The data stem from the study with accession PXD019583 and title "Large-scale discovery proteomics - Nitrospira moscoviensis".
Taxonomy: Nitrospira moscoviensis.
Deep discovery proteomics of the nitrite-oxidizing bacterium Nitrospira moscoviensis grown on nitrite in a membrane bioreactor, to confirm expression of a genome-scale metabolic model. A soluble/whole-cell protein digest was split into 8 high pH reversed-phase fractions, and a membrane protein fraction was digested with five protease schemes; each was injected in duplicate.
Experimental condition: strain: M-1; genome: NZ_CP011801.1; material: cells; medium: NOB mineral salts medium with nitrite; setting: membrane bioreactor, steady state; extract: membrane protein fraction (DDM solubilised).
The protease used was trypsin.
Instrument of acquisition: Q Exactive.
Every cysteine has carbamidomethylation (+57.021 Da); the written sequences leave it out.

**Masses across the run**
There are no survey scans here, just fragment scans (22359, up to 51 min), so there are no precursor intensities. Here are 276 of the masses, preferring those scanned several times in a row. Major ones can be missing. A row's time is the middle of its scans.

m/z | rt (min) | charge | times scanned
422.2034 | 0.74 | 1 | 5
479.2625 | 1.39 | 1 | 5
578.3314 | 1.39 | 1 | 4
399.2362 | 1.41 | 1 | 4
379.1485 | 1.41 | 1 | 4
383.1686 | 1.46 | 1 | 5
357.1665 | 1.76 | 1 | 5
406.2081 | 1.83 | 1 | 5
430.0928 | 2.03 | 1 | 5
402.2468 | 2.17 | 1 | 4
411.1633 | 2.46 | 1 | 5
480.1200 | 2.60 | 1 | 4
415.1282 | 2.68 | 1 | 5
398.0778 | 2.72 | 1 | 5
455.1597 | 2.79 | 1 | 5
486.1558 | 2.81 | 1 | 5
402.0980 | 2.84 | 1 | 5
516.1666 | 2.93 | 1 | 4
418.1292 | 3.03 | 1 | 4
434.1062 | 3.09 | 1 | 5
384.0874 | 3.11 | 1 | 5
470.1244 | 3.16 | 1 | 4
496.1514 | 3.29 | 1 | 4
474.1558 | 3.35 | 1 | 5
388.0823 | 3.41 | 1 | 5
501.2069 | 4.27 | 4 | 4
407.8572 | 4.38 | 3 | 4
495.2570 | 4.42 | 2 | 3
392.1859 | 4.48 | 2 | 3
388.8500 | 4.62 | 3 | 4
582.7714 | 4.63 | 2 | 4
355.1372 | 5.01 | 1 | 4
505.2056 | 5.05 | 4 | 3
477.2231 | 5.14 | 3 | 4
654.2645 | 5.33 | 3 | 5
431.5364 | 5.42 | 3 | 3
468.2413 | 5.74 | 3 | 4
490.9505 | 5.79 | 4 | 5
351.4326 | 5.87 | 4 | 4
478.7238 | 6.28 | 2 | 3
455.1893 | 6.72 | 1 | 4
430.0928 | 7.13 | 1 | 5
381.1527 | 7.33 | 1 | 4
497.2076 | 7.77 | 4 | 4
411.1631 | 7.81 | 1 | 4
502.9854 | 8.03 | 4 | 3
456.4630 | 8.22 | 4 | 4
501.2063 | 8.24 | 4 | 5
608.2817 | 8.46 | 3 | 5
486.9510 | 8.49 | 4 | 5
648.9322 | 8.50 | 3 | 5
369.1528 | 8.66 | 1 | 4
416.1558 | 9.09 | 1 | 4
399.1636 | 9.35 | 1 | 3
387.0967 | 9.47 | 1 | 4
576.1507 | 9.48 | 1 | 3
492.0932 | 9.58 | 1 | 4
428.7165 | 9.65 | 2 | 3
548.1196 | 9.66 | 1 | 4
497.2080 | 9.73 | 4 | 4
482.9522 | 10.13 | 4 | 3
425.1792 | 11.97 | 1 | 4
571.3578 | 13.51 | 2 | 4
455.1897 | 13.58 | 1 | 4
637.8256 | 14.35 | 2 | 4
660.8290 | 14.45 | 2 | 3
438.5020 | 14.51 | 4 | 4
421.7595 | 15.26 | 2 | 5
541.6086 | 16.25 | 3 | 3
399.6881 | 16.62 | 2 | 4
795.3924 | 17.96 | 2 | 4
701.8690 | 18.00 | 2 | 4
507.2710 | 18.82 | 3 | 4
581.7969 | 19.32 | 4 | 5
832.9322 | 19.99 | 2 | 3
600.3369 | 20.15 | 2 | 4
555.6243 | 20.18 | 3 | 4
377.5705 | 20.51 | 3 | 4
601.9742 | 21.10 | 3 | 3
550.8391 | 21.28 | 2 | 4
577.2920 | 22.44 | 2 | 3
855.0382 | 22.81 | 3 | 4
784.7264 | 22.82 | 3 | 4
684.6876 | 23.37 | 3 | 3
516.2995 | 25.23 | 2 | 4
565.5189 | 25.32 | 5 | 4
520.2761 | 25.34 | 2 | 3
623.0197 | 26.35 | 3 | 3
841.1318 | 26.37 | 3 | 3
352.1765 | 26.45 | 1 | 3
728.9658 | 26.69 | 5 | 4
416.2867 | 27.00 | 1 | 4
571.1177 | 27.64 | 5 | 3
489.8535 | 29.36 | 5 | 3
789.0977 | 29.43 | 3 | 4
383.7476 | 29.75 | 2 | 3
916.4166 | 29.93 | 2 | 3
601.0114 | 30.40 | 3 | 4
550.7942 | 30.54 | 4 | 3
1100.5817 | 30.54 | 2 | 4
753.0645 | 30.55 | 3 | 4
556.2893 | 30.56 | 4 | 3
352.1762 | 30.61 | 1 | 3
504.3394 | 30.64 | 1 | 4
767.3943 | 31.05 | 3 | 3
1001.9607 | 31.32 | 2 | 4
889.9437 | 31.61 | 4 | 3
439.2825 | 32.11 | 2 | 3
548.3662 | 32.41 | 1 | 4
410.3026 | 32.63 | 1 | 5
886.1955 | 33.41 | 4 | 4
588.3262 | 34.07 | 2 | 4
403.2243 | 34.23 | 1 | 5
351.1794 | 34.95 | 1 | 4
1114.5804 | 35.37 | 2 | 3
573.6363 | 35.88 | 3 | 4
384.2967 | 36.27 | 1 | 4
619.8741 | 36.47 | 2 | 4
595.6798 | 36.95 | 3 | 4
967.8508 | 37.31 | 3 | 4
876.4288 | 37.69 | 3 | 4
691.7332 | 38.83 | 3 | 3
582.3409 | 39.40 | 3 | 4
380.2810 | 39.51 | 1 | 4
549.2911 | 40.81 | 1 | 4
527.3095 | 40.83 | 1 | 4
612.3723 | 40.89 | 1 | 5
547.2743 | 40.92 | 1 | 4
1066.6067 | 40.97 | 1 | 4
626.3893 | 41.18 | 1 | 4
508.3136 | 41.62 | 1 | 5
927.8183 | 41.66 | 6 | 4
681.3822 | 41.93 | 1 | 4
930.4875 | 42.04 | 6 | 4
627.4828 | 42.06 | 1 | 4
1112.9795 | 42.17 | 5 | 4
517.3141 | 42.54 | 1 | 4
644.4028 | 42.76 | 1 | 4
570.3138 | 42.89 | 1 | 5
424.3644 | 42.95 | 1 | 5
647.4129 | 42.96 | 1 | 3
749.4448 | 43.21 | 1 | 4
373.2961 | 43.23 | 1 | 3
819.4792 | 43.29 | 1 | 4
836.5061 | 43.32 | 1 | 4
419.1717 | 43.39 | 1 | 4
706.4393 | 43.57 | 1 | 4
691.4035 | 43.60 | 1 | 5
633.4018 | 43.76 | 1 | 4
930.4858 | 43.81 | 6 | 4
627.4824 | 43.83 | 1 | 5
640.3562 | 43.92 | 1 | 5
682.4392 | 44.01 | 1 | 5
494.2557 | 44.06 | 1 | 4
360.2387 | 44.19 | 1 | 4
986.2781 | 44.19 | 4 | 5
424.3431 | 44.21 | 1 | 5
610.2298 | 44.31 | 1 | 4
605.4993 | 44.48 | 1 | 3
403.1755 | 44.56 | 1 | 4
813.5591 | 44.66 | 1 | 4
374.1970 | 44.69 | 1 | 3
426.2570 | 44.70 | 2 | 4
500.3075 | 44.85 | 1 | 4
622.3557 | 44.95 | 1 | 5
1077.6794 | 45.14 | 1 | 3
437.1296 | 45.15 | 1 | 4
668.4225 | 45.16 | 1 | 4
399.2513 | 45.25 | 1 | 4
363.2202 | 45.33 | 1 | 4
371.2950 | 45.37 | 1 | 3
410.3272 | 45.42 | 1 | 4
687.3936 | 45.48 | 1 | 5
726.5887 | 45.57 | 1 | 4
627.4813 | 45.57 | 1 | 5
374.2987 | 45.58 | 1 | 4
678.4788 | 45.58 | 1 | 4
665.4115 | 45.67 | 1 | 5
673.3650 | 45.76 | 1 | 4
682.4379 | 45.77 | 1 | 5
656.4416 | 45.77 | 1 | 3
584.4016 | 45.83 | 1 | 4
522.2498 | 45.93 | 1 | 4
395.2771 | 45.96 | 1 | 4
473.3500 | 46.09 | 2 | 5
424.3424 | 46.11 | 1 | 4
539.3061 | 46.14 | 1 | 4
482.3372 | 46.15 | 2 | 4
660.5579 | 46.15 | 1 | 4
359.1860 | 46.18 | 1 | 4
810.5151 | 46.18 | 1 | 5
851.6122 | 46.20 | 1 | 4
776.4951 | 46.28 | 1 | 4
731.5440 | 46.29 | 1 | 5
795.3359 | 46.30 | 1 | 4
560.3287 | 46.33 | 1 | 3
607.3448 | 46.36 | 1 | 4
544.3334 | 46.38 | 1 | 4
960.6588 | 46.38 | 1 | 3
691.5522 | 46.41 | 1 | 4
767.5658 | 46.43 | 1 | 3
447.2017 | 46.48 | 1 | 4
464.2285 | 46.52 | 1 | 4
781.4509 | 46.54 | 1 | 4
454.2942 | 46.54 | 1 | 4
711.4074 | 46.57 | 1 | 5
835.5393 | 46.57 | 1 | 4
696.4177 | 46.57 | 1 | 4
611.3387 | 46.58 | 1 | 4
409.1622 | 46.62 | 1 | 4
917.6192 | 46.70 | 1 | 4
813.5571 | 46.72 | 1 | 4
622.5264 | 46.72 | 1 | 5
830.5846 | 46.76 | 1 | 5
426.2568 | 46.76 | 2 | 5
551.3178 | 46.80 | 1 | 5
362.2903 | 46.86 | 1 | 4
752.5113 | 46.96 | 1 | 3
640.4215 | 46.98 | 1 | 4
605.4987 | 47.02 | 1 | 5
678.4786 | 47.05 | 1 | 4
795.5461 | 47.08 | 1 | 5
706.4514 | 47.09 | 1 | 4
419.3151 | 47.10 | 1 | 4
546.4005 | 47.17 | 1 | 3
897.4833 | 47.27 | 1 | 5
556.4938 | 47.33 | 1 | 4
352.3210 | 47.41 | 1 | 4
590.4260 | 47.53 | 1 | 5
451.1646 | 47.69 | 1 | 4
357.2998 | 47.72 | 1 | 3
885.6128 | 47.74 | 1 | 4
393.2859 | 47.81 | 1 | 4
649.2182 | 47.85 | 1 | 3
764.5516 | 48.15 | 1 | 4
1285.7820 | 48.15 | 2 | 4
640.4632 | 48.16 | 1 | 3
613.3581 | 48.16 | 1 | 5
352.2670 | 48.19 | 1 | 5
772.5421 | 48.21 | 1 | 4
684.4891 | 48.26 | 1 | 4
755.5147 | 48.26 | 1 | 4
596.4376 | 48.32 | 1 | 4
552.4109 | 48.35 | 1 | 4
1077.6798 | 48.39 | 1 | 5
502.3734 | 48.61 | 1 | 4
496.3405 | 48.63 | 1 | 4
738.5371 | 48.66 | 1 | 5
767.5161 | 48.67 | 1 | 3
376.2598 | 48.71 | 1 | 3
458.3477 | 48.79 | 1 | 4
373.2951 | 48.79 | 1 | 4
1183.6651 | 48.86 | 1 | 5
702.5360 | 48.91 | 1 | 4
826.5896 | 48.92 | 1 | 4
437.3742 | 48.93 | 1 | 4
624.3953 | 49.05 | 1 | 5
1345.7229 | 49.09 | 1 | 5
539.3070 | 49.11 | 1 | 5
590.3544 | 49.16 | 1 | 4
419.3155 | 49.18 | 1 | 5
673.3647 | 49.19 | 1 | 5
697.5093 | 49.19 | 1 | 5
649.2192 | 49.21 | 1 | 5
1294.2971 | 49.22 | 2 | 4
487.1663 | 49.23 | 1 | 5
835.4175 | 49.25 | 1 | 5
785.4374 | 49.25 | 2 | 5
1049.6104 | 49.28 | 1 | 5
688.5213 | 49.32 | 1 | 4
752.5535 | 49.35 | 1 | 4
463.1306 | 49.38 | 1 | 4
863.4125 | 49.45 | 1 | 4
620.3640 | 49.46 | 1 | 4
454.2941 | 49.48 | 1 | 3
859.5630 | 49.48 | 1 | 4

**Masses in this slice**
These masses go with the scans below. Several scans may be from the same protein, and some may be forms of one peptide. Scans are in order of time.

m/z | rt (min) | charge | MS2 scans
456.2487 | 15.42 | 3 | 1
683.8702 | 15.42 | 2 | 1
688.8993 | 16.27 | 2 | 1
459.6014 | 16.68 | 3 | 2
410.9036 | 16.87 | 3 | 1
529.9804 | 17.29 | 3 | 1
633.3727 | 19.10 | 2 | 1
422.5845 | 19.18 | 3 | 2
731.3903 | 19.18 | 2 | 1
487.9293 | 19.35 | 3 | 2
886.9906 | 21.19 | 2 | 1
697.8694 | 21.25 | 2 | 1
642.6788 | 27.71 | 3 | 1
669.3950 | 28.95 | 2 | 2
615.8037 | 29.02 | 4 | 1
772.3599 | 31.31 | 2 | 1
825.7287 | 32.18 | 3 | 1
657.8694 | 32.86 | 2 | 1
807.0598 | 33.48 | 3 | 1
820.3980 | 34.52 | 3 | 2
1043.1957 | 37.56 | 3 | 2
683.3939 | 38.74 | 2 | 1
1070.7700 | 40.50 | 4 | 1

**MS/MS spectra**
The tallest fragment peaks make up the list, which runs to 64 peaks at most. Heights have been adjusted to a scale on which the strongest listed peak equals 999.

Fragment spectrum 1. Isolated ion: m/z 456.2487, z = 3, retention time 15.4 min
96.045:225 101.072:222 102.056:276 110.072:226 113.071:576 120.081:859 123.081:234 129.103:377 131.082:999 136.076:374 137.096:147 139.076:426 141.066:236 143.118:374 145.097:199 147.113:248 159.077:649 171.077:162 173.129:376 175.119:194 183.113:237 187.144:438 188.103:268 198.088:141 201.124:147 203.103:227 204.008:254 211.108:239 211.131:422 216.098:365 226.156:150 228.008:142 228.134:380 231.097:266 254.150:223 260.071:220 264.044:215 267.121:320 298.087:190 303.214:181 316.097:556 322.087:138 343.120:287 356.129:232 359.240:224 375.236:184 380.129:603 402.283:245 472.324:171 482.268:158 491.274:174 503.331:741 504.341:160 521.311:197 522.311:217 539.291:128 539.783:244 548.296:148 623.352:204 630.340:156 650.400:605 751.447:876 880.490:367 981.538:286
Candidates:
- GTLNTETFTVRK | near certain
Matched peaks:
- Imm-E, 102.06
- Imm-F, 120.08
- y1-H2O, 129.10
- a2, 131.08
- b2-H2O, 141.07
- y1, 147.11
- b2, 159.08
- b3-H2O, 254.15
- y2, 303.21
- y3, 402.28
- y8-H2O++, 482.27
- y8++, 491.27
- y4, 503.33
- y9-H2O++, 539.29
- y9-NH3++, 539.78
- y9++, 548.30
- y5, 650.40
- y6, 751.45
- y7, 880.49
- y8, 981.54

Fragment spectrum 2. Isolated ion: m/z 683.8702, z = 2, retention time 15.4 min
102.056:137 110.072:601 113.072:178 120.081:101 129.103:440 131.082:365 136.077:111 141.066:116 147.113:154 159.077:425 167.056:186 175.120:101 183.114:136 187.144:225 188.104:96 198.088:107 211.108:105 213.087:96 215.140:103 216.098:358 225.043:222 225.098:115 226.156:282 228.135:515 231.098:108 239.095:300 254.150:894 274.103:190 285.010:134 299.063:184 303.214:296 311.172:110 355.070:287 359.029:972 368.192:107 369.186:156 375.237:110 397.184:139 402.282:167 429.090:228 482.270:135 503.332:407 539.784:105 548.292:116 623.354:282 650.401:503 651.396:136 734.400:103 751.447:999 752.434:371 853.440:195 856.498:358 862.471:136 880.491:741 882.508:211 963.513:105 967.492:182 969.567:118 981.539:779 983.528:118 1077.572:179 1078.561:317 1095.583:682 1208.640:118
The same neutral mass as scan 1, in a different charge state and at about the same time. Recurring here: that scan's y2, y3, y4, y5, y6, y7, y8 and y9++.
Candidates:
- GTLNTETFTVRK | near certain
Matched peaks:
- Imm-E, 102.06
- Imm-F, 120.08
- y1-H2O, 129.10
- a2, 131.08
- b2-H2O, 141.07
- y1, 147.11
- b2, 159.08
- internal-TL-CO, 187.14
- internal-NT-CO, 188.10
- internal-NT-H2O, 198.09
- internal-TE-H2O, 213.09
- internal-TL, 215.14
- internal-NT, 216.10
- internal-LN, 228.14
- internal-TE, 231.10
- b3-H2O, 254.15
- y2, 303.21
- b4-H2O, 368.19
- y3, 402.28
- y8-H2O++, 482.27
- y4, 503.33
- y9-NH3++, 539.78
- y9++, 548.29
- y5, 650.40
- y6, 751.45
- y7, 880.49
- y8, 981.54
- y9-H2O, 1077.57
- y9-NH3, 1078.56
- y9, 1095.58

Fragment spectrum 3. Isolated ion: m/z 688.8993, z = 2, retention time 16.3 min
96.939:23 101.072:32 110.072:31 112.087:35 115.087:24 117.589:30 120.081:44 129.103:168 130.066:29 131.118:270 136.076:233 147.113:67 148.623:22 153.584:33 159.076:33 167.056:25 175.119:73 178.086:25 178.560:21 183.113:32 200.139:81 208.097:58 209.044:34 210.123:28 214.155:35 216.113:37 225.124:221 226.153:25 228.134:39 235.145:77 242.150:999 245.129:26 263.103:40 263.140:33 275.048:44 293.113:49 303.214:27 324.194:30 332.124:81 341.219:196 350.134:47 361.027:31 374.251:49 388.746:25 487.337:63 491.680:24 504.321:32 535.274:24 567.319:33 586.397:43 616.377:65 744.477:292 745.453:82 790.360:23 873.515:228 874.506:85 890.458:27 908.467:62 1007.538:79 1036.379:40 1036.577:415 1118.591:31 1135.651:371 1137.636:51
Candidates:
- IQVYEGTVIARK | near certain
Matched peaks:
- Imm-Q, 101.07
- Imm-R-NH3, 112.09
- y1-H2O, 129.10
- Imm-Y, 136.08
- y1, 147.11
- internal-GT, 159.08
- internal-QV-CO, 200.14
- a2, 214.16
- b2-NH3, 225.12
- internal-QV, 228.13
- internal-VY-CO, 235.15
- b2, 242.15
- internal-VY, 263.14
- internal-YE, 293.11
- y2, 303.21
- b3-NH3, 324.19
- internal-YEG-H2O, 332.12
- b3, 341.22
- internal-YEG, 350.13
- y3, 374.25
- y4, 487.34
- y5, 586.40
- y7, 744.48
- y8, 873.52
- b8, 890.46
- y9, 1036.58
- y10, 1135.65

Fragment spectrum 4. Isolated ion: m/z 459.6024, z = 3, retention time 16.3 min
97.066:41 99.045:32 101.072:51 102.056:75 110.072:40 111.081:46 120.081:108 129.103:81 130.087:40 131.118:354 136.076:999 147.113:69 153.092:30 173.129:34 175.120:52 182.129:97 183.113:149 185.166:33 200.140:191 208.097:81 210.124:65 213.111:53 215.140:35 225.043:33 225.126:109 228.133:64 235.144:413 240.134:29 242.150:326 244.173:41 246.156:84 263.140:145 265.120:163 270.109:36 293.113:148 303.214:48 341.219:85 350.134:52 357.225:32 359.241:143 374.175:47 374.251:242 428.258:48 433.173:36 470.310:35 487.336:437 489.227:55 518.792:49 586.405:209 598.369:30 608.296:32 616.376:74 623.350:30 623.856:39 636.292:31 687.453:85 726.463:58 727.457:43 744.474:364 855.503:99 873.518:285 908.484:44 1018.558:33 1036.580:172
The same neutral mass as scan 3, at another charge and at about the same time. Recurring here: scan 3's y1, y2, y3, y4, y5, y7, y8 and y9.
Candidates:
- IQVYEGTVIARK | near certain
Matched peaks:
- Imm-Q, 101.07
- Imm-E, 102.06
- y1-H2O, 129.10
- y1-NH3, 130.09
- Imm-Y, 136.08
- y1, 147.11
- internal-QV-CO, 200.14
- b2-NH3, 225.13
- internal-QV, 228.13
- internal-VY-CO, 235.14
- b2, 242.15
- y4++, 244.17
- internal-VY, 263.14
- internal-YE-CO, 265.12
- internal-YE, 293.11
- y2, 303.21
- b3, 341.22
- internal-YEG, 350.13
- y3-NH3, 357.23
- y3, 374.25
- y8-H2O++, 428.26
- y4-NH3, 470.31
- y4, 487.34
- y9++, 518.79
- y5, 586.41
- y11-H2O++, 623.35
- y11-H2O++ isotope, 623.86
- y6, 687.45
- y7-H2O, 726.46
- y7, 744.47
- y8-H2O, 855.50
- y8, 873.52
- y9, 1036.58

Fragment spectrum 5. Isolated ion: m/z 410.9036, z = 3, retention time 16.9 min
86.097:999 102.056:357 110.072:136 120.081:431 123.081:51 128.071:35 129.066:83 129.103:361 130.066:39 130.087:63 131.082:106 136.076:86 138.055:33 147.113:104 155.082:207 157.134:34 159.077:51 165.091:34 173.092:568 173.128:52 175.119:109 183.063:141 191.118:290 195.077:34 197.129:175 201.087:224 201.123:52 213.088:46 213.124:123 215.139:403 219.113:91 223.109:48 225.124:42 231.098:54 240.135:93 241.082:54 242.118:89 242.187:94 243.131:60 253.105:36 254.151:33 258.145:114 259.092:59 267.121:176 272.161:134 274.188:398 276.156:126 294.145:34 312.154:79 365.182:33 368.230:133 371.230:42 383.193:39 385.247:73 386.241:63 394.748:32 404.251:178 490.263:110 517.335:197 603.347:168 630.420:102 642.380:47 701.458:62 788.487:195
Candidates:
- AEEISAIIKEK | near certain
Matched peaks:
- Imm-L/I, 86.10
- Imm-E, 102.06
- y1-H2O, 129.10
- y1-NH3, 130.09
- y1, 147.11
- a2, 173.09
- b2, 201.09
- internal-ISA-H2O, 254.15
- y2-H2O, 258.15
- internal-ISA, 272.16
- y2, 276.16
- internal-IKE, 371.23
- internal-ISAI, 385.25
- y3-H2O, 386.24
- y7++, 394.75
- y3, 404.25
- y4, 517.34
- y5, 630.42
- y6, 701.46
- y7, 788.49

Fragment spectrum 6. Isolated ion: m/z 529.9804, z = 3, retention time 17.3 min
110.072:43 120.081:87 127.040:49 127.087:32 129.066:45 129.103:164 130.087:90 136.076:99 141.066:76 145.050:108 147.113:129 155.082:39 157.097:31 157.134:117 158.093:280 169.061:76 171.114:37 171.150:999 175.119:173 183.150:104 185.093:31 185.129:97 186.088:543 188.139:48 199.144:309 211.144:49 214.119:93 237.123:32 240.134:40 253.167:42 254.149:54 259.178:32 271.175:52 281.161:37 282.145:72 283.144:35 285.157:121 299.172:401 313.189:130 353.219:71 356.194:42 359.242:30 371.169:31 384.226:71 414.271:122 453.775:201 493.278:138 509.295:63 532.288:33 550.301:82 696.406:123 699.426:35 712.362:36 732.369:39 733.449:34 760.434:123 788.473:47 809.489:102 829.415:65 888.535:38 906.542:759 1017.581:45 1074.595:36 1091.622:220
Candidates:
- VVNAIGQPID[-18.0106]GKGPIK | very likely
Matched peaks:
- internal-GP-CO, 127.09
- y1-H2O, 129.10
- y1-NH3, 130.09
- y1, 147.11
- internal-GP, 155.08
- internal-AI-CO, 157.13
- internal-NA-CO, 158.09
- internal-IG, 171.11
- a2, 171.15
- internal-PI-CO, 183.15
- internal-AI, 185.13
- internal-NA, 186.09
- b2, 199.14
- internal-PI, 211.14
- internal-VN, 214.12
- internal-VNA, 285.16
- internal-NAI, 299.17
- b3, 313.19
- internal-NAIG, 356.19
- b4, 384.23
- y4, 414.27
- y9++, 453.78
- internal-PID[-18.0106]GK, 493.28
- y10-NH3++, 509.30
- internal-PID[-18.0106]GKG, 550.30
- y7, 696.41
- y8, 809.49
- y9-H2O, 888.54
- y9, 906.54
- y10-NH3, 1017.58
- y11-NH3, 1074.60
- y11, 1091.62

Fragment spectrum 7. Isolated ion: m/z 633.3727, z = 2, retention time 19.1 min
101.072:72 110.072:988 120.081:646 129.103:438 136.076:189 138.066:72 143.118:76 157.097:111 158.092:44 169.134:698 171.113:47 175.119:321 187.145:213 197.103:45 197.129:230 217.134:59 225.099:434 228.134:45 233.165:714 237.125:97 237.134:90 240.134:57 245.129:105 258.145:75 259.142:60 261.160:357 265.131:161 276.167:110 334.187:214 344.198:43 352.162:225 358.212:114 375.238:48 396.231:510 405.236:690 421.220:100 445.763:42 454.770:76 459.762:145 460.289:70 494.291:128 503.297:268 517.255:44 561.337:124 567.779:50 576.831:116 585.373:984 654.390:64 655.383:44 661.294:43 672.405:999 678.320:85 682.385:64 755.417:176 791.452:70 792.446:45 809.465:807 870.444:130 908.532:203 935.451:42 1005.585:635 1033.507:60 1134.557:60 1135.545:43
Candidates:
- IFPVHSPIVTR | near certain
Matched peaks:
- Imm-H, 110.07
- Imm-F, 120.08
- y1-NH3, 158.09
- internal-PV-CO, 169.13
- y1, 175.12
- internal-HS-CO, 197.10
- internal-PV, 197.13
- internal-FP-CO, 217.13
- internal-HS, 225.10
- a2, 233.17
- internal-VH, 237.13
- internal-FP, 245.13
- y2-NH3, 259.14
- b2, 261.16
- y2, 276.17
- internal-PVH, 334.19
- internal-FPV, 344.20
- b3, 358.21
- y3, 375.24
- y7-H2O++, 396.23
- y7++, 405.24
- internal-PVHS, 421.22
- y8-H2O++, 445.76
- y8++, 454.77
- y9-H2O++, 494.29
- y9++, 503.30
- y10++, 576.83
- y5, 585.37
- y6-H2O, 654.39
- y6-NH3, 655.38
- y6, 672.41
- y7-H2O, 791.45
- y7-NH3, 792.45
- y7, 809.47
- y8, 908.53
- y9, 1005.59

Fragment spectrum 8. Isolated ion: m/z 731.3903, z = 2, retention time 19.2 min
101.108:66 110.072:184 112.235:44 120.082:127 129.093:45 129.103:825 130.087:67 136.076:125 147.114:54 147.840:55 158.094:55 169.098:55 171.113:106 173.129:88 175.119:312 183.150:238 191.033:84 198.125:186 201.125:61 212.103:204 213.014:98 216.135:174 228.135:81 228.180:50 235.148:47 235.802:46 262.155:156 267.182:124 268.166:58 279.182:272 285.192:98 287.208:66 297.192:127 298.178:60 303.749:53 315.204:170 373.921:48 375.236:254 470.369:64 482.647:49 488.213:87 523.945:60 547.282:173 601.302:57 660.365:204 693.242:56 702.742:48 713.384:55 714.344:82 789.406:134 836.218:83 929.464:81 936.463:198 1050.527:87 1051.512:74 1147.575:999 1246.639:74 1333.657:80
Candidates:
- KSVPNFEIGDTVR | near certain
Matched peaks:
- a1, 101.11
- Imm-F, 120.08
- y1-NH3, 158.09
- internal-IG, 171.11
- internal-TV-CO, 173.13
- y1, 175.12
- b2-H2O, 198.13
- internal-TV, 201.13
- internal-PN, 212.10
- b2, 216.14
- a3, 287.21
- b3-H2O, 297.19
- b3-NH3, 298.18
- b3, 315.20
- y3, 375.24
- internal-PNFE, 488.21
- y5, 547.28
- y6, 660.37
- y7, 789.41
- y8, 936.46
- y9, 1050.53
- y10, 1147.58
- y11, 1246.64
- y12, 1333.66

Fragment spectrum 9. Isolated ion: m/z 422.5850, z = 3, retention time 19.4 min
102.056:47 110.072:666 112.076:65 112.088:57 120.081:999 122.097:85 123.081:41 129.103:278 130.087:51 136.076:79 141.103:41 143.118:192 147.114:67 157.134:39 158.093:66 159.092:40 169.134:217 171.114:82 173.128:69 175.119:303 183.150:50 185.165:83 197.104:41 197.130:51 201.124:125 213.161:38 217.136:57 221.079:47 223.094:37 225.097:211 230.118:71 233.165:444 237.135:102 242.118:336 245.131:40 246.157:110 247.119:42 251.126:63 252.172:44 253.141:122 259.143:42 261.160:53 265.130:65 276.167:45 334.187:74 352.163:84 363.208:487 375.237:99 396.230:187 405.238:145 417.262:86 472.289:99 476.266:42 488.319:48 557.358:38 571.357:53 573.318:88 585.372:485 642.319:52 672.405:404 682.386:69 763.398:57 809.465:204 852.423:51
Same neutral mass as scan 7, in a different charge state and at about the same time. The peaks in common include that scan's b2, y1, y2, y3, y5, y6, y7 and y7++.
Candidates:
- IFPVHSPIVTR | near certain
Matched peaks:
- Imm-H, 110.07
- Imm-R-NH3, 112.09
- Imm-F, 120.08
- y1-NH3, 158.09
- internal-PV-CO, 169.13
- internal-VT-CO, 173.13
- y1, 175.12
- internal-IV-CO, 185.17
- internal-HS-CO, 197.10
- internal-PV, 197.13
- internal-VT, 201.12
- internal-IV, 213.16
- internal-FP-CO, 217.14
- internal-HS, 225.10
- a2, 233.17
- internal-VH, 237.14
- internal-FP, 245.13
- y2-NH3, 259.14
- b2, 261.16
- y2, 276.17
- internal-PVH, 334.19
- y3, 375.24
- y7-H2O++, 396.23
- y7++, 405.24
- y4, 488.32
- y5, 585.37
- y6, 672.41
- y7, 809.47

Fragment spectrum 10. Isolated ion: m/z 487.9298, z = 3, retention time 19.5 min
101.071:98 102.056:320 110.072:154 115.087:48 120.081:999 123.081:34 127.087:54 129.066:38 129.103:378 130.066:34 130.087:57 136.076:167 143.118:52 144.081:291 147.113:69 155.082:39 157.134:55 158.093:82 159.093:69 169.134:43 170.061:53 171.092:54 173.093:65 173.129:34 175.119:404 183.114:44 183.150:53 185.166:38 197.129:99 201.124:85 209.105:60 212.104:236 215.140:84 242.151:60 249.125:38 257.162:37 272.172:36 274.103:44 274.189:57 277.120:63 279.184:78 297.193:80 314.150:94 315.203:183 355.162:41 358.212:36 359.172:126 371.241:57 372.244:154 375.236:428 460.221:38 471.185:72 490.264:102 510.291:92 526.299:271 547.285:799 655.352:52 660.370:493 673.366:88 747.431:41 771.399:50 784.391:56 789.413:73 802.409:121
Same neutral mass as scan 8, in a different charge state and at about the same time. The peaks in common include scan 8's b3, y1, y3, y5, y6 and y7.
Candidates:
- KSVPNFEIGDTVR | near certain
Matched peaks:
- Imm-E, 102.06
- Imm-F, 120.08
- y1-NH3, 158.09
- internal-VP-CO, 169.13
- internal-TV-CO, 173.13
- y1, 175.12
- internal-TV-H2O, 183.11
- internal-VP, 197.13
- internal-TV, 201.12
- internal-PN, 212.10
- internal-FE-CO, 249.13
- y2-NH3, 257.16
- internal-GDT, 274.10
- y2, 274.19
- internal-FE, 277.12
- b3-H2O, 297.19
- b3, 315.20
- y3-NH3, 358.21
- internal-PNF, 359.17
- y3, 375.24
- y4, 490.26
- b5, 526.30
- y5, 547.29
- b6-H2O, 655.35
- y6, 660.37
- b6, 673.37
- y7-H2O, 771.40
- y7, 789.41
- b7, 802.41

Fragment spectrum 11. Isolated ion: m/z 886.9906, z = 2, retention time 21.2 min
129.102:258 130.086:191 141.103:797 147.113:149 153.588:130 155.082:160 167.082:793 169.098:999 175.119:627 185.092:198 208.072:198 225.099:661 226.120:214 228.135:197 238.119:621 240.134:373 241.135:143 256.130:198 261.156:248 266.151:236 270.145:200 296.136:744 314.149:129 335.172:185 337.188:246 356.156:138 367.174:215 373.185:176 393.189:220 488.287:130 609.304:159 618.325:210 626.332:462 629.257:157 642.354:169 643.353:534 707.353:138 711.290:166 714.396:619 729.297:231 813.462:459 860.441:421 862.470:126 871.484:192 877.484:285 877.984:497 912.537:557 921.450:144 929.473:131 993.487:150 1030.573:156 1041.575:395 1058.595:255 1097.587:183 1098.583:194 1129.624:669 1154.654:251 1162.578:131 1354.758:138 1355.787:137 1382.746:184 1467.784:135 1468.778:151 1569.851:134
Candidates:
- SSLSSRIEVVAPGVNTR isolated at M+1 | near certain
Matched peaks:
- y1, 175.12
- internal-APG, 226.12
- b3-H2O, 270.15
- y3-NH3, 373.19
- b6, 618.33
- y6-NH3, 626.33
- b13++, 642.35
- y6, 643.35
- y7, 714.40
- y8, 813.46
- b8, 860.44
- parent-H2O++, 877.48
- parent-NH3++, 877.98
- y9, 912.54
- y10, 1041.58
- b10, 1058.60
- b11, 1129.62
- y11, 1154.65
- b14, 1382.75
- y14-NH3, 1467.78
- y14-NH3 isotope, 1468.78

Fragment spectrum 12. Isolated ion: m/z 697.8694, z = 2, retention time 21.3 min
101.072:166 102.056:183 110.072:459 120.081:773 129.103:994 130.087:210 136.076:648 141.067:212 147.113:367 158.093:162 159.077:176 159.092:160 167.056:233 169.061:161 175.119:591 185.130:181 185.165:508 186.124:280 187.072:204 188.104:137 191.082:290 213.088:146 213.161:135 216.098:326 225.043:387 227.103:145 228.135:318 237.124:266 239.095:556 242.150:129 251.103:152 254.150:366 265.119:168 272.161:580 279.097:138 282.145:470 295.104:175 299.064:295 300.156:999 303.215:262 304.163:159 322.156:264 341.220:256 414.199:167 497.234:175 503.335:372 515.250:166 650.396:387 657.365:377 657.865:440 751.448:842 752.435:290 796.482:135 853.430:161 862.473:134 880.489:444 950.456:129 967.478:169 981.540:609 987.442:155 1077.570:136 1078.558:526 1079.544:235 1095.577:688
Compared with scan 2, the neutral mass is about 28.00 Da heavier. Recurring here: scan 2's y1, y2, y4, y5, y6, y7, y8 and y9. Moved by the same mass: scan 2's b2 to 187.07.
Candidates:
- [+27.9949]-GTLNTETFTVRK | very likely
Matched peaks:
- Imm-E, 102.06
- Imm-F, 120.08
- y1-H2O, 129.10
- y1-NH3, 130.09
- y1, 147.11
- a2, 159.08
- b2-H2O, 169.06
- b2, 187.07
- internal-NT-CO, 188.10
- internal-NT, 216.10
- internal-LN, 228.14
- a3, 272.16
- b3-H2O, 282.15
- b3, 300.16
- y2, 303.22
- b4, 414.20
- b5-H2O, 497.23
- y4, 503.34
- b5, 515.25
- y5, 650.40
- y6, 751.45
- y7-H2O, 862.47
- y7, 880.49
- y8, 981.54
- y9-H2O, 1077.57
- y9-NH3, 1078.56
- y9, 1095.58

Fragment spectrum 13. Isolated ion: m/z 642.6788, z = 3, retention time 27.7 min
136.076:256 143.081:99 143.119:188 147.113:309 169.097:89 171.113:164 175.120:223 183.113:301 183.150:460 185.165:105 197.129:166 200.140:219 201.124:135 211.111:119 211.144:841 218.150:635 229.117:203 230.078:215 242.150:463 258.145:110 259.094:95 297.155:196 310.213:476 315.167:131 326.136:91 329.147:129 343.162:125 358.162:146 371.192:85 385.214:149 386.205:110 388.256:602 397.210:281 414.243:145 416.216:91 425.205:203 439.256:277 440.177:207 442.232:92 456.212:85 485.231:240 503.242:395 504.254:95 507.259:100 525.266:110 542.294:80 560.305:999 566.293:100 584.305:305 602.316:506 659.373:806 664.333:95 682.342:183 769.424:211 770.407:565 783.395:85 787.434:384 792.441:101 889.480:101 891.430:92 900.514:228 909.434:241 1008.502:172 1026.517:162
Candidates:
- [-17.0265]-QVDVKETGSVIQVGDGIAK | near certain
Matched peaks:
- internal-GI-CO, 143.12
- y1, 147.11
- internal-GI, 171.11
- a2, 183.11
- y2-H2O, 200.14
- y2-NH3, 201.12
- b2, 211.11
- y2, 218.15
- internal-GDG, 230.08
- internal-IQ, 242.15
- internal-KE, 258.15
- b3, 326.14
- internal-VGDG, 329.15
- internal-GDGI, 343.16
- y8-H2O++, 385.21
- y4, 388.26
- a4, 397.21
- internal-KETG, 416.22
- b4, 425.21
- y6-H2O, 542.29
- y6, 560.31
- y7, 659.37
- b6-H2O, 664.33
- b6, 682.34
- y8-H2O, 769.42
- y8-NH3, 770.41
- b7, 783.40
- y8, 787.43
- y16-NH3++, 792.44
- y9, 900.51
- b9-H2O, 909.43
- b10-H2O, 1008.50
- b10, 1026.52

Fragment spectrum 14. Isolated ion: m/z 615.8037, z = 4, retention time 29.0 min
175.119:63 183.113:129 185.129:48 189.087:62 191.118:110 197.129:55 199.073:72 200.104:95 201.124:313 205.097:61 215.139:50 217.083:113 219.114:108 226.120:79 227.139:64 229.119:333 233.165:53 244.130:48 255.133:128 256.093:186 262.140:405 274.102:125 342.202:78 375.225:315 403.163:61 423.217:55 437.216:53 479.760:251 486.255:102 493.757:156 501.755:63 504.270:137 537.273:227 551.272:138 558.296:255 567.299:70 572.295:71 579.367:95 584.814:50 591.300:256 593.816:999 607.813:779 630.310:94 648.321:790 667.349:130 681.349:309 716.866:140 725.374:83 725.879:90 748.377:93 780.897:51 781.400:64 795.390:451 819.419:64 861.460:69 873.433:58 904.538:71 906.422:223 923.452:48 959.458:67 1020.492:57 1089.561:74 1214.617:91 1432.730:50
Candidates: none found

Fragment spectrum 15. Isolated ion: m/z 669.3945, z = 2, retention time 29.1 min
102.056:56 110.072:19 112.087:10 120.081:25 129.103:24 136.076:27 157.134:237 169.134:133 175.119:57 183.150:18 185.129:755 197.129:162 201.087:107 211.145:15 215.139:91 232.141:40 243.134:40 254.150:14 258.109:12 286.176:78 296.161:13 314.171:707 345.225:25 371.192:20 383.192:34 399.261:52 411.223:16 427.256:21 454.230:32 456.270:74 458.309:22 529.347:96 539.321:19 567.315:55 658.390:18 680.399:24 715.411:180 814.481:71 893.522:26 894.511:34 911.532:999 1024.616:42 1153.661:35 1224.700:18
Candidates:
- IAEIPVGEALIGR | near certain
Matched peaks:
- Imm-E, 102.06
- Imm-R-NH3, 112.09
- a2, 157.13
- internal-PV-CO, 169.13
- y1, 175.12
- internal-IP-CO, 183.15
- b2, 185.13
- internal-PV, 197.13
- internal-AE, 201.09
- internal-IP, 211.15
- internal-EI-CO, 215.14
- y2, 232.14
- internal-EI, 243.13
- internal-PVG, 254.15
- internal-GEA, 258.11
- a3, 286.18
- b3-H2O, 296.16
- b3, 314.17
- y3, 345.23
- internal-GEAL, 371.19
- internal-PVGE, 383.19
- a4, 399.26
- internal-AEIP, 411.22
- b4, 427.26
- internal-PVGEA, 454.23
- y9++, 456.27
- y4, 458.31
- y5, 529.35
- internal-PVGEAL, 567.32
- y6, 658.39
- b7, 680.40
- y7, 715.41
- y8, 814.48
- y9-H2O, 893.52
- y9-NH3, 894.51
- y9, 911.53
- y10, 1024.62
- y11, 1153.66
- y12, 1224.70

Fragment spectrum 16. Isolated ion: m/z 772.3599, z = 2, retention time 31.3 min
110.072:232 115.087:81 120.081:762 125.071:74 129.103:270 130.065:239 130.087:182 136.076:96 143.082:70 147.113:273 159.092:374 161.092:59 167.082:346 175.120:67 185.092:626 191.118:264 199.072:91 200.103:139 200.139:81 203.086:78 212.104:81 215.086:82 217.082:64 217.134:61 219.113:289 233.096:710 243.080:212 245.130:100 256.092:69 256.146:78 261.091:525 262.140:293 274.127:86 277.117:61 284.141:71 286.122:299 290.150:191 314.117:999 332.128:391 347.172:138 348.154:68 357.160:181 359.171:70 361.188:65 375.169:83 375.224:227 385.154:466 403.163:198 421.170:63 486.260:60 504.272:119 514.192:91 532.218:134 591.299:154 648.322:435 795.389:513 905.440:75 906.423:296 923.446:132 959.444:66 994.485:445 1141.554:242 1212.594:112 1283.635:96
Candidates:
- EMAAFAQFGSELDK | near certain
Matched peaks:
- internal-AA-CO, 115.09
- Imm-F, 120.08
- y1-H2O, 129.10
- y1-NH3, 130.09
- internal-AA, 143.08
- y1, 147.11
- internal-AF-CO, 191.12
- internal-SE-H2O, 199.07
- internal-AQ, 200.10
- internal-MA, 203.09
- internal-SE, 217.08
- internal-AF, 219.11
- a2, 233.10
- b2-H2O, 243.08
- b2, 261.09
- y2, 262.14
- internal-AAF, 290.15
- b3-H2O, 314.12
- b3, 332.13
- internal-FAQ, 347.17
- internal-AAFA, 361.19
- a4, 375.17
- y3, 375.22
- b4-H2O, 385.15
- b4, 403.16
- internal-FGSE, 421.17
- y4-H2O, 486.26
- y4, 504.27
- b5-H2O, 532.22
- y5, 591.30
- y6, 648.32
- y7, 795.39
- y8-H2O, 905.44
- y8-NH3, 906.42
- y8, 923.45
- y9, 994.49
- y10, 1141.55
- y11, 1212.59
- y12, 1283.64

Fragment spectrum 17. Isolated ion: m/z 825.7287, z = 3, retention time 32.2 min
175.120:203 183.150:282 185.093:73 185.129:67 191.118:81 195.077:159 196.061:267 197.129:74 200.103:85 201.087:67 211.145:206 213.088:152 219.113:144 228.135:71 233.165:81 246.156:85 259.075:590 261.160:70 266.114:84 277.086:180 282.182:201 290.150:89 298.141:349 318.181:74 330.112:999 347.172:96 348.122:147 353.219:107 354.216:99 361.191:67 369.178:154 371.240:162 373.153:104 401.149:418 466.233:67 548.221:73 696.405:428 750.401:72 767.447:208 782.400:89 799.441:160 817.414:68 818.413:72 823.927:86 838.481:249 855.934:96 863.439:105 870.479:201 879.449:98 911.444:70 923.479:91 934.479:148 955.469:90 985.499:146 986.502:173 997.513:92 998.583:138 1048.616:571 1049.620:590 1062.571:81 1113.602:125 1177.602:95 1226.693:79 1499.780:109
Candidates:
- EM[+15.9949]AAFAQFGSELDKATQM[+15.9949]QLAR | near certain
Matched peaks:
- y1, 175.12
- b2-CH4SO, 213.09
- y2, 246.16
- b2-H2O, 259.08
- b2, 277.09
- internal-AAF, 290.15
- b3-H2O, 330.11
- internal-FAQ, 347.17
- b3, 348.12
- internal-AAFA, 361.19
- b4-H2O, 401.15
- b5-H2O, 548.22
- y14-CH4SO++, 750.40
- y14++, 782.40
- y7-CH4SO, 799.44
- y15-CH4SO++, 823.93
- y15++, 855.93
- y7, 863.44
- y8-CH4SO, 870.48
- y16-NH3++, 911.44
- y17-CH4SO++, 923.48
- y8, 934.48
- y17++, 955.47
- y9, 1062.57
- y10-CH4SO, 1113.60
- y10, 1177.60
- y11-CH4SO, 1226.69
- y14-CH4SO, 1499.78
Probably co-isolated: FLGVAAEEPAPAEAAPLAAPVEPVR (3+), giving b2 261.16, b3 318.18, y3 371.24, y6 696.41, y7 767.45, b8 817.41, y8 838.48, b10 985.50, y10 1048.62

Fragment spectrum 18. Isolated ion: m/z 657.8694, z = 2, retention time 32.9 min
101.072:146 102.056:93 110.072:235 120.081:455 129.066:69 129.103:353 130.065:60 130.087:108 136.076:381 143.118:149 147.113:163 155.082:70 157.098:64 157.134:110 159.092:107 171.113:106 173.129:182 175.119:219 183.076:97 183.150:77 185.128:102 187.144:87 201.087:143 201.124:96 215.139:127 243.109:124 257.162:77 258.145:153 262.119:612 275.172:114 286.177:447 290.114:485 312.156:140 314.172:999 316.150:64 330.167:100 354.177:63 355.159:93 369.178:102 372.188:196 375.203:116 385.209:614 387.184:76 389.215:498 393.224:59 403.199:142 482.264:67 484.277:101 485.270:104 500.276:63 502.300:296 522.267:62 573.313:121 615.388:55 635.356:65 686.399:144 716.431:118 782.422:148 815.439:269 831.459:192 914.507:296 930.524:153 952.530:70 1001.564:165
Candidates:
- [+27.9949]-TAIAVDTIINQK | very likely
Matched peaks:
- Imm-Q, 101.07
- a1, 102.06
- y1-H2O, 129.10
- y1-NH3, 130.09
- internal-AV-CO, 143.12
- y1, 147.11
- internal-AI-CO, 157.13
- internal-AV, 171.11
- b2-H2O, 183.08
- internal-AI, 185.13
- internal-TI-CO, 187.14
- b2, 201.09
- internal-TI, 215.14
- internal-NQ, 243.11
- y2-H2O, 257.16
- y2-NH3, 258.15
- y2, 275.17
- a3, 286.18
- internal-DTI-H2O, 312.16
- b3, 314.17
- internal-VDT, 316.15
- internal-DTI, 330.17
- y3-NH3, 372.19
- b4, 385.21
- y3, 389.22
- b5, 484.28
- y4-NH3, 485.27
- y4, 502.30
- y5, 615.39
- y6, 716.43
- y7, 831.46
- y8, 930.52
- y9, 1001.56

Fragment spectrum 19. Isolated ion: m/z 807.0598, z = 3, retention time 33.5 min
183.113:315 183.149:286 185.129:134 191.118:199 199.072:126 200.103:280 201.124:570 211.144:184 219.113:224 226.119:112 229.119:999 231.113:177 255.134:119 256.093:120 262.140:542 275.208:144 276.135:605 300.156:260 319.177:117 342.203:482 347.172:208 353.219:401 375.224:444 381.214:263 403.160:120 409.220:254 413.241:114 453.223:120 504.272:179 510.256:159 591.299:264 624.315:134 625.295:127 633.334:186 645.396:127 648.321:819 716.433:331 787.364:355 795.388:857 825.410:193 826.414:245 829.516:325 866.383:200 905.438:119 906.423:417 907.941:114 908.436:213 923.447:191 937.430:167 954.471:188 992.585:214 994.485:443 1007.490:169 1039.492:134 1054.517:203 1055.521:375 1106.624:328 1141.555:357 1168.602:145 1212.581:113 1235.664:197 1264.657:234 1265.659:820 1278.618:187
Compared with scan 16, the neutral mass is about 875.45 Da heavier. Shared peaks include scan 16's y4, y5, y6, y7, y8, y9, y10 and y11. Moved by the same mass: that scan's b4 to 1278.62 (b11 here).
Candidates:
- LDLAQYREM[+15.9949]AAFAQFGSELDK | near certain
Matched peaks:
- internal-LA, 185.13
- internal-AF-CO, 191.12
- internal-AQ, 200.10
- a2, 201.12
- internal-AF, 219.11
- b2, 229.12
- y2, 262.14
- internal-QF, 276.14
- internal-DLA, 300.16
- b3, 342.20
- internal-FAQ, 347.17
- y3, 375.22
- b4, 413.24
- y8-H2O++, 453.22
- y4, 504.27
- y5, 591.30
- y6, 648.32
- y7, 795.39
- y8-H2O, 905.44
- y8-NH3, 906.42
- y8, 923.45
- y9, 994.49
- y18-CH4SO++, 1007.49
- y18++, 1039.49
- y10, 1141.56
- y11, 1212.58
- b11, 1278.62

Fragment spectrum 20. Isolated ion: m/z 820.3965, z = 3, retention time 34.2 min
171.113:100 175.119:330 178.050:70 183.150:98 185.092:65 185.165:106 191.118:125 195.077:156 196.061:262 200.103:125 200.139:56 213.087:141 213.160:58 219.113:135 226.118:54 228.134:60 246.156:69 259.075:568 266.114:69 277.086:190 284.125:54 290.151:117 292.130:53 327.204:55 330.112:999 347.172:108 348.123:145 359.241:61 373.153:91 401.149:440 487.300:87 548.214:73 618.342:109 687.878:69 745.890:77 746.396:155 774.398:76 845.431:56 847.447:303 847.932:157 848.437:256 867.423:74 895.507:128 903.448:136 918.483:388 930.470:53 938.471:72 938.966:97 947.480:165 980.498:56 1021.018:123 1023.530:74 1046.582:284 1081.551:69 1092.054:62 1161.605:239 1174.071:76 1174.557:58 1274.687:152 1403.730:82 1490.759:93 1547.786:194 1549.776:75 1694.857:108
Against scan 17, the neutral mass is about 16.00 Da lighter. Shared peaks include scan 17's b2, b3, y1 and y2. Shifted by that mass, divided by the ion's charge: that scan's y7 to 847.45, y8 to 918.48, y9 to 1046.58, y10 to 1161.61, y14++ to 774.40.
Candidates:
- EM[+15.9949]AAFAQFGSELDKATQMQLAR | near certain
Matched peaks:
- y1, 175.12
- internal-AF-CO, 191.12
- internal-AQ, 200.10
- internal-KA, 200.14
- b2-CH4SO, 213.09
- internal-AF, 219.11
- y2, 246.16
- b2-H2O, 259.08
- b2, 277.09
- b3-CH4SO, 284.13
- internal-AAF, 290.15
- internal-FGS, 292.13
- b3-H2O, 330.11
- internal-FAQ, 347.17
- b3, 348.12
- y3, 359.24
- b4-H2O, 401.15
- y4, 487.30
- b5-H2O, 548.21
- y5, 618.34
- y13++, 745.89
- y6, 746.40
- y14++, 774.40
- y7, 847.45
- y15++, 847.93
- y15++ isotope, 848.44
- y16-NH3++, 903.45
- y8, 918.48
- y17-H2O++, 938.47
- y17-NH3++, 938.97
- y17++, 947.48
- y18++, 1021.02
- y9, 1046.58
- y20++, 1092.05
- y10, 1161.61
- y11, 1274.69
- y12, 1403.73
- y13, 1490.76
- y14, 1547.79
- y15, 1694.86

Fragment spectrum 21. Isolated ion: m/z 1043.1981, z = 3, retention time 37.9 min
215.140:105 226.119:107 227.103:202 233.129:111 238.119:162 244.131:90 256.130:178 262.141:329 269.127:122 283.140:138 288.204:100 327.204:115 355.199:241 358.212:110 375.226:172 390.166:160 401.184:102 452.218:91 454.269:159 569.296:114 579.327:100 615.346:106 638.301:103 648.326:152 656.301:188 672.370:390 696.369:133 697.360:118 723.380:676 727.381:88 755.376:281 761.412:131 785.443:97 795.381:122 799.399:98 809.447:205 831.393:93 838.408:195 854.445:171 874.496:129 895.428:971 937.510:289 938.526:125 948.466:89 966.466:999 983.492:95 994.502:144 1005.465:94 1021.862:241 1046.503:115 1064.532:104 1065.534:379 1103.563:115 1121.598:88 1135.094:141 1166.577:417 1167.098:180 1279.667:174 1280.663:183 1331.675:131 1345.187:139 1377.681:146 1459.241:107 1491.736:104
Relative to scan 19, the neutral mass is about 708.41 Da heavier. The peaks in common include that scan's y2, y3, y6, y7 and y9.
Candidates:
- [-17.0265]-QVAGTLRLDLAQYREM[+15.9949]AAFAQFGSELDK | very likely
Matched peaks:
- y2-H2O, 244.13
- y2, 262.14
- b7++, 355.20
- y3, 375.23
- y6, 648.33
- y7, 795.38
- b9, 937.51
- y9, 994.50
- parent-CH4SO+++, 1021.86
- b21++, 1167.10
- y26++, 1459.24

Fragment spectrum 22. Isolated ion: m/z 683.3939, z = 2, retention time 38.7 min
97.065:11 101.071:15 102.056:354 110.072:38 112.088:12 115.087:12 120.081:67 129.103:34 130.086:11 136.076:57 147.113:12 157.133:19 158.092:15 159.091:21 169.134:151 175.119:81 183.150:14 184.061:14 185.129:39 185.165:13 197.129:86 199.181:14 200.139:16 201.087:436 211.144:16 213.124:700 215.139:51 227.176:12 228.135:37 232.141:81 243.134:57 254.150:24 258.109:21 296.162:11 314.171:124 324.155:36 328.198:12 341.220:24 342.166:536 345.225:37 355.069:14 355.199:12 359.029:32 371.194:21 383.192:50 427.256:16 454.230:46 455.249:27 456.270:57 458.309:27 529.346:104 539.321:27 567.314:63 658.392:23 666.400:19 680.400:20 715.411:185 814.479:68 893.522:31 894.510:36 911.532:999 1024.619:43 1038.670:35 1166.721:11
Compared with scan 15, the neutral mass is about 28.00 Da heavier. Shared peaks include that scan's y4, y5, y6, y7, y8, y9, y9++ and y10. Shifted by that mass: scan 15's b2 to 213.12, b3 to 342.17, b4 to 455.25.
Candidates:
- [+27.9949]-IAEIPVGEALIGR | very likely
Matched peaks:
- Imm-E, 102.06
- Imm-R-NH3, 112.09
- y1-NH3, 158.09
- internal-PV-CO, 169.13
- y1, 175.12
- internal-IP-CO, 183.15
- a2, 185.13
- internal-PV, 197.13
- internal-LI-CO, 199.18
- internal-AE, 201.09
- internal-IP, 211.14
- b2, 213.12
- internal-EI-CO, 215.14
- internal-LI, 227.18
- y2, 232.14
- internal-EI, 243.13
- internal-PVG, 254.15
- internal-GEA, 258.11
- a3, 314.17
- b3-H2O, 324.16
- y3-NH3, 328.20
- b3, 342.17
- y3, 345.23
- internal-GEAL, 371.19
- internal-PVGE, 383.19
- a4, 427.26
- internal-PVGEA, 454.23
- b4, 455.25
- y9++, 456.27
- y4, 458.31
- y5, 529.35
- internal-PVGEAL, 567.31
- y6, 658.39
- y7, 715.41
- y8, 814.48
- y9-H2O, 893.52
- y9-NH3, 894.51
- y9, 911.53
- y10, 1024.62

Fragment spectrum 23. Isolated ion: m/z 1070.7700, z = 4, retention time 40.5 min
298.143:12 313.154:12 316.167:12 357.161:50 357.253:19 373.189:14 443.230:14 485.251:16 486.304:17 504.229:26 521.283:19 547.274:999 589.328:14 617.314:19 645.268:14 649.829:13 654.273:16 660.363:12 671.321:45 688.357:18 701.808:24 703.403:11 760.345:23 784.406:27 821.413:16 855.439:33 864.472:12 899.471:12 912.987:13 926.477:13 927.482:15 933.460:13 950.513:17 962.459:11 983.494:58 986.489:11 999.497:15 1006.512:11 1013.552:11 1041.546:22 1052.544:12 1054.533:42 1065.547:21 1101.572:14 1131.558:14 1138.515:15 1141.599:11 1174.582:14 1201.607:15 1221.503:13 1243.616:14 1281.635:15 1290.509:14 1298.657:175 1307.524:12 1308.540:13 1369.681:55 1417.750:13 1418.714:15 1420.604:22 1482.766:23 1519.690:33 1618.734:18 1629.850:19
Candidates:
- TLEENHAM[+15.9949]DYSIVVSATASDAAPMQFLAPFAGAAIGEYFR isolated at M+2 | very likely
Matched peaks:
- internal-APF, 316.17
- internal-PMQ, 357.16
- internal-PFAG, 373.19
- y3, 485.25
- internal-PMQF, 504.23
- internal-PMQFL, 617.31
- b11-H2O++, 645.27
- y12++, 649.83
- b11++, 654.27
- y5, 671.32
- b12-H2O++, 701.81
- b13++, 760.35
- y6, 784.41
- y7, 855.44
- y8, 926.48
- y8 isotope, 927.48
- y9, 983.49
- y10, 1054.53
- b22-NH3++, 1138.52
- y11, 1201.61
- y12-NH3, 1281.64
- b11-NH3, 1290.51
- y12, 1298.66
- b11, 1307.52
- y13, 1369.68
- b12, 1420.60
- y14, 1482.77
- b13, 1519.69
- b14, 1618.73
- y15, 1629.85

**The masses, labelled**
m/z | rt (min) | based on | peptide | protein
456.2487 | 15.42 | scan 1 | GTLNTETFTVRK | rplS
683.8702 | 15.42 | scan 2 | GTLNTETFTVRK | rplS
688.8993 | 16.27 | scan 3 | IQVYEGTVIARK | rplS
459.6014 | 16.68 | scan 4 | IQVYEGTVIARK | rplS
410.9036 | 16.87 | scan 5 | AEEISAIIKEK | atpA
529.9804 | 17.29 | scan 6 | VVNAIGQPID[-18.0106]GKGPIK | atpA
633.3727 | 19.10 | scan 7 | IFPVHSPIVTR | rplS
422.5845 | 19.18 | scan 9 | IFPVHSPIVTR | rplS
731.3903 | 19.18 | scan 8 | KSVPNFEIGDTVR | rplS
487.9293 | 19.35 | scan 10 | KSVPNFEIGDTVR | rplS
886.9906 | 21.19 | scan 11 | SSLSSRIEVVAPGVNTR isolated at M+1 | atpA
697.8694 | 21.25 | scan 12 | [+27.9949]-GTLNTETFTVRK | rplS
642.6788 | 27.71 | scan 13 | [-17.0265]-QVDVKETGSVIQVGDGIAK | atpA
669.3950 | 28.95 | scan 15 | IAEIPVGEALIGR | atpA
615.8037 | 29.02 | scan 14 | not assigned | -
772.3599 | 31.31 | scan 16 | EMAAFAQFGSELDK | atpA
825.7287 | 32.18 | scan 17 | EM[+15.9949]AAFAQFGSELDKATQM[+15.9949]QLAR | atpA
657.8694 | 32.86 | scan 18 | [+27.9949]-TAIAVDTIINQK | atpA
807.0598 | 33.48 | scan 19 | LDLAQYREM[+15.9949]AAFAQFGSELDK | atpA
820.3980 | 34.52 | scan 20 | EM[+15.9949]AAFAQFGSELDKATQMQLAR | atpA
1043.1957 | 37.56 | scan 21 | [-17.0265]-QVAGTLRLDLAQYREM[+15.9949]AAFAQFGSELDK | atpA
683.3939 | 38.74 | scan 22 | [+27.9949]-IAEIPVGEALIGR | atpA
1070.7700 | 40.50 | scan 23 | TLEENHAM[+15.9949]DYSIVVSATASDAAPMQFLAPFAGAAIGEYFR isolated at M+2 | atpA

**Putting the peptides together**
- Scans 1, 2, 3, 4, 7, 8, 9, 10 and 12: 4 peptides of Large ribosomal subunit protein bL19 (rplS, A0A0K2GG95). These scans cover residues 14-26, 39-62 and 72-82 of its 134 residues.
- Scans 5, 6, 11, 13, 15, 16, 17, 18, 19, 20, 21, 22 and 23: 11 peptides of ATP synthase subunit alpha (atpA, A0A0K2G725). These scans cover residues 5-15, 22-40, 94-139, 176-187, 211-250 and 377-412 of its 505 residues.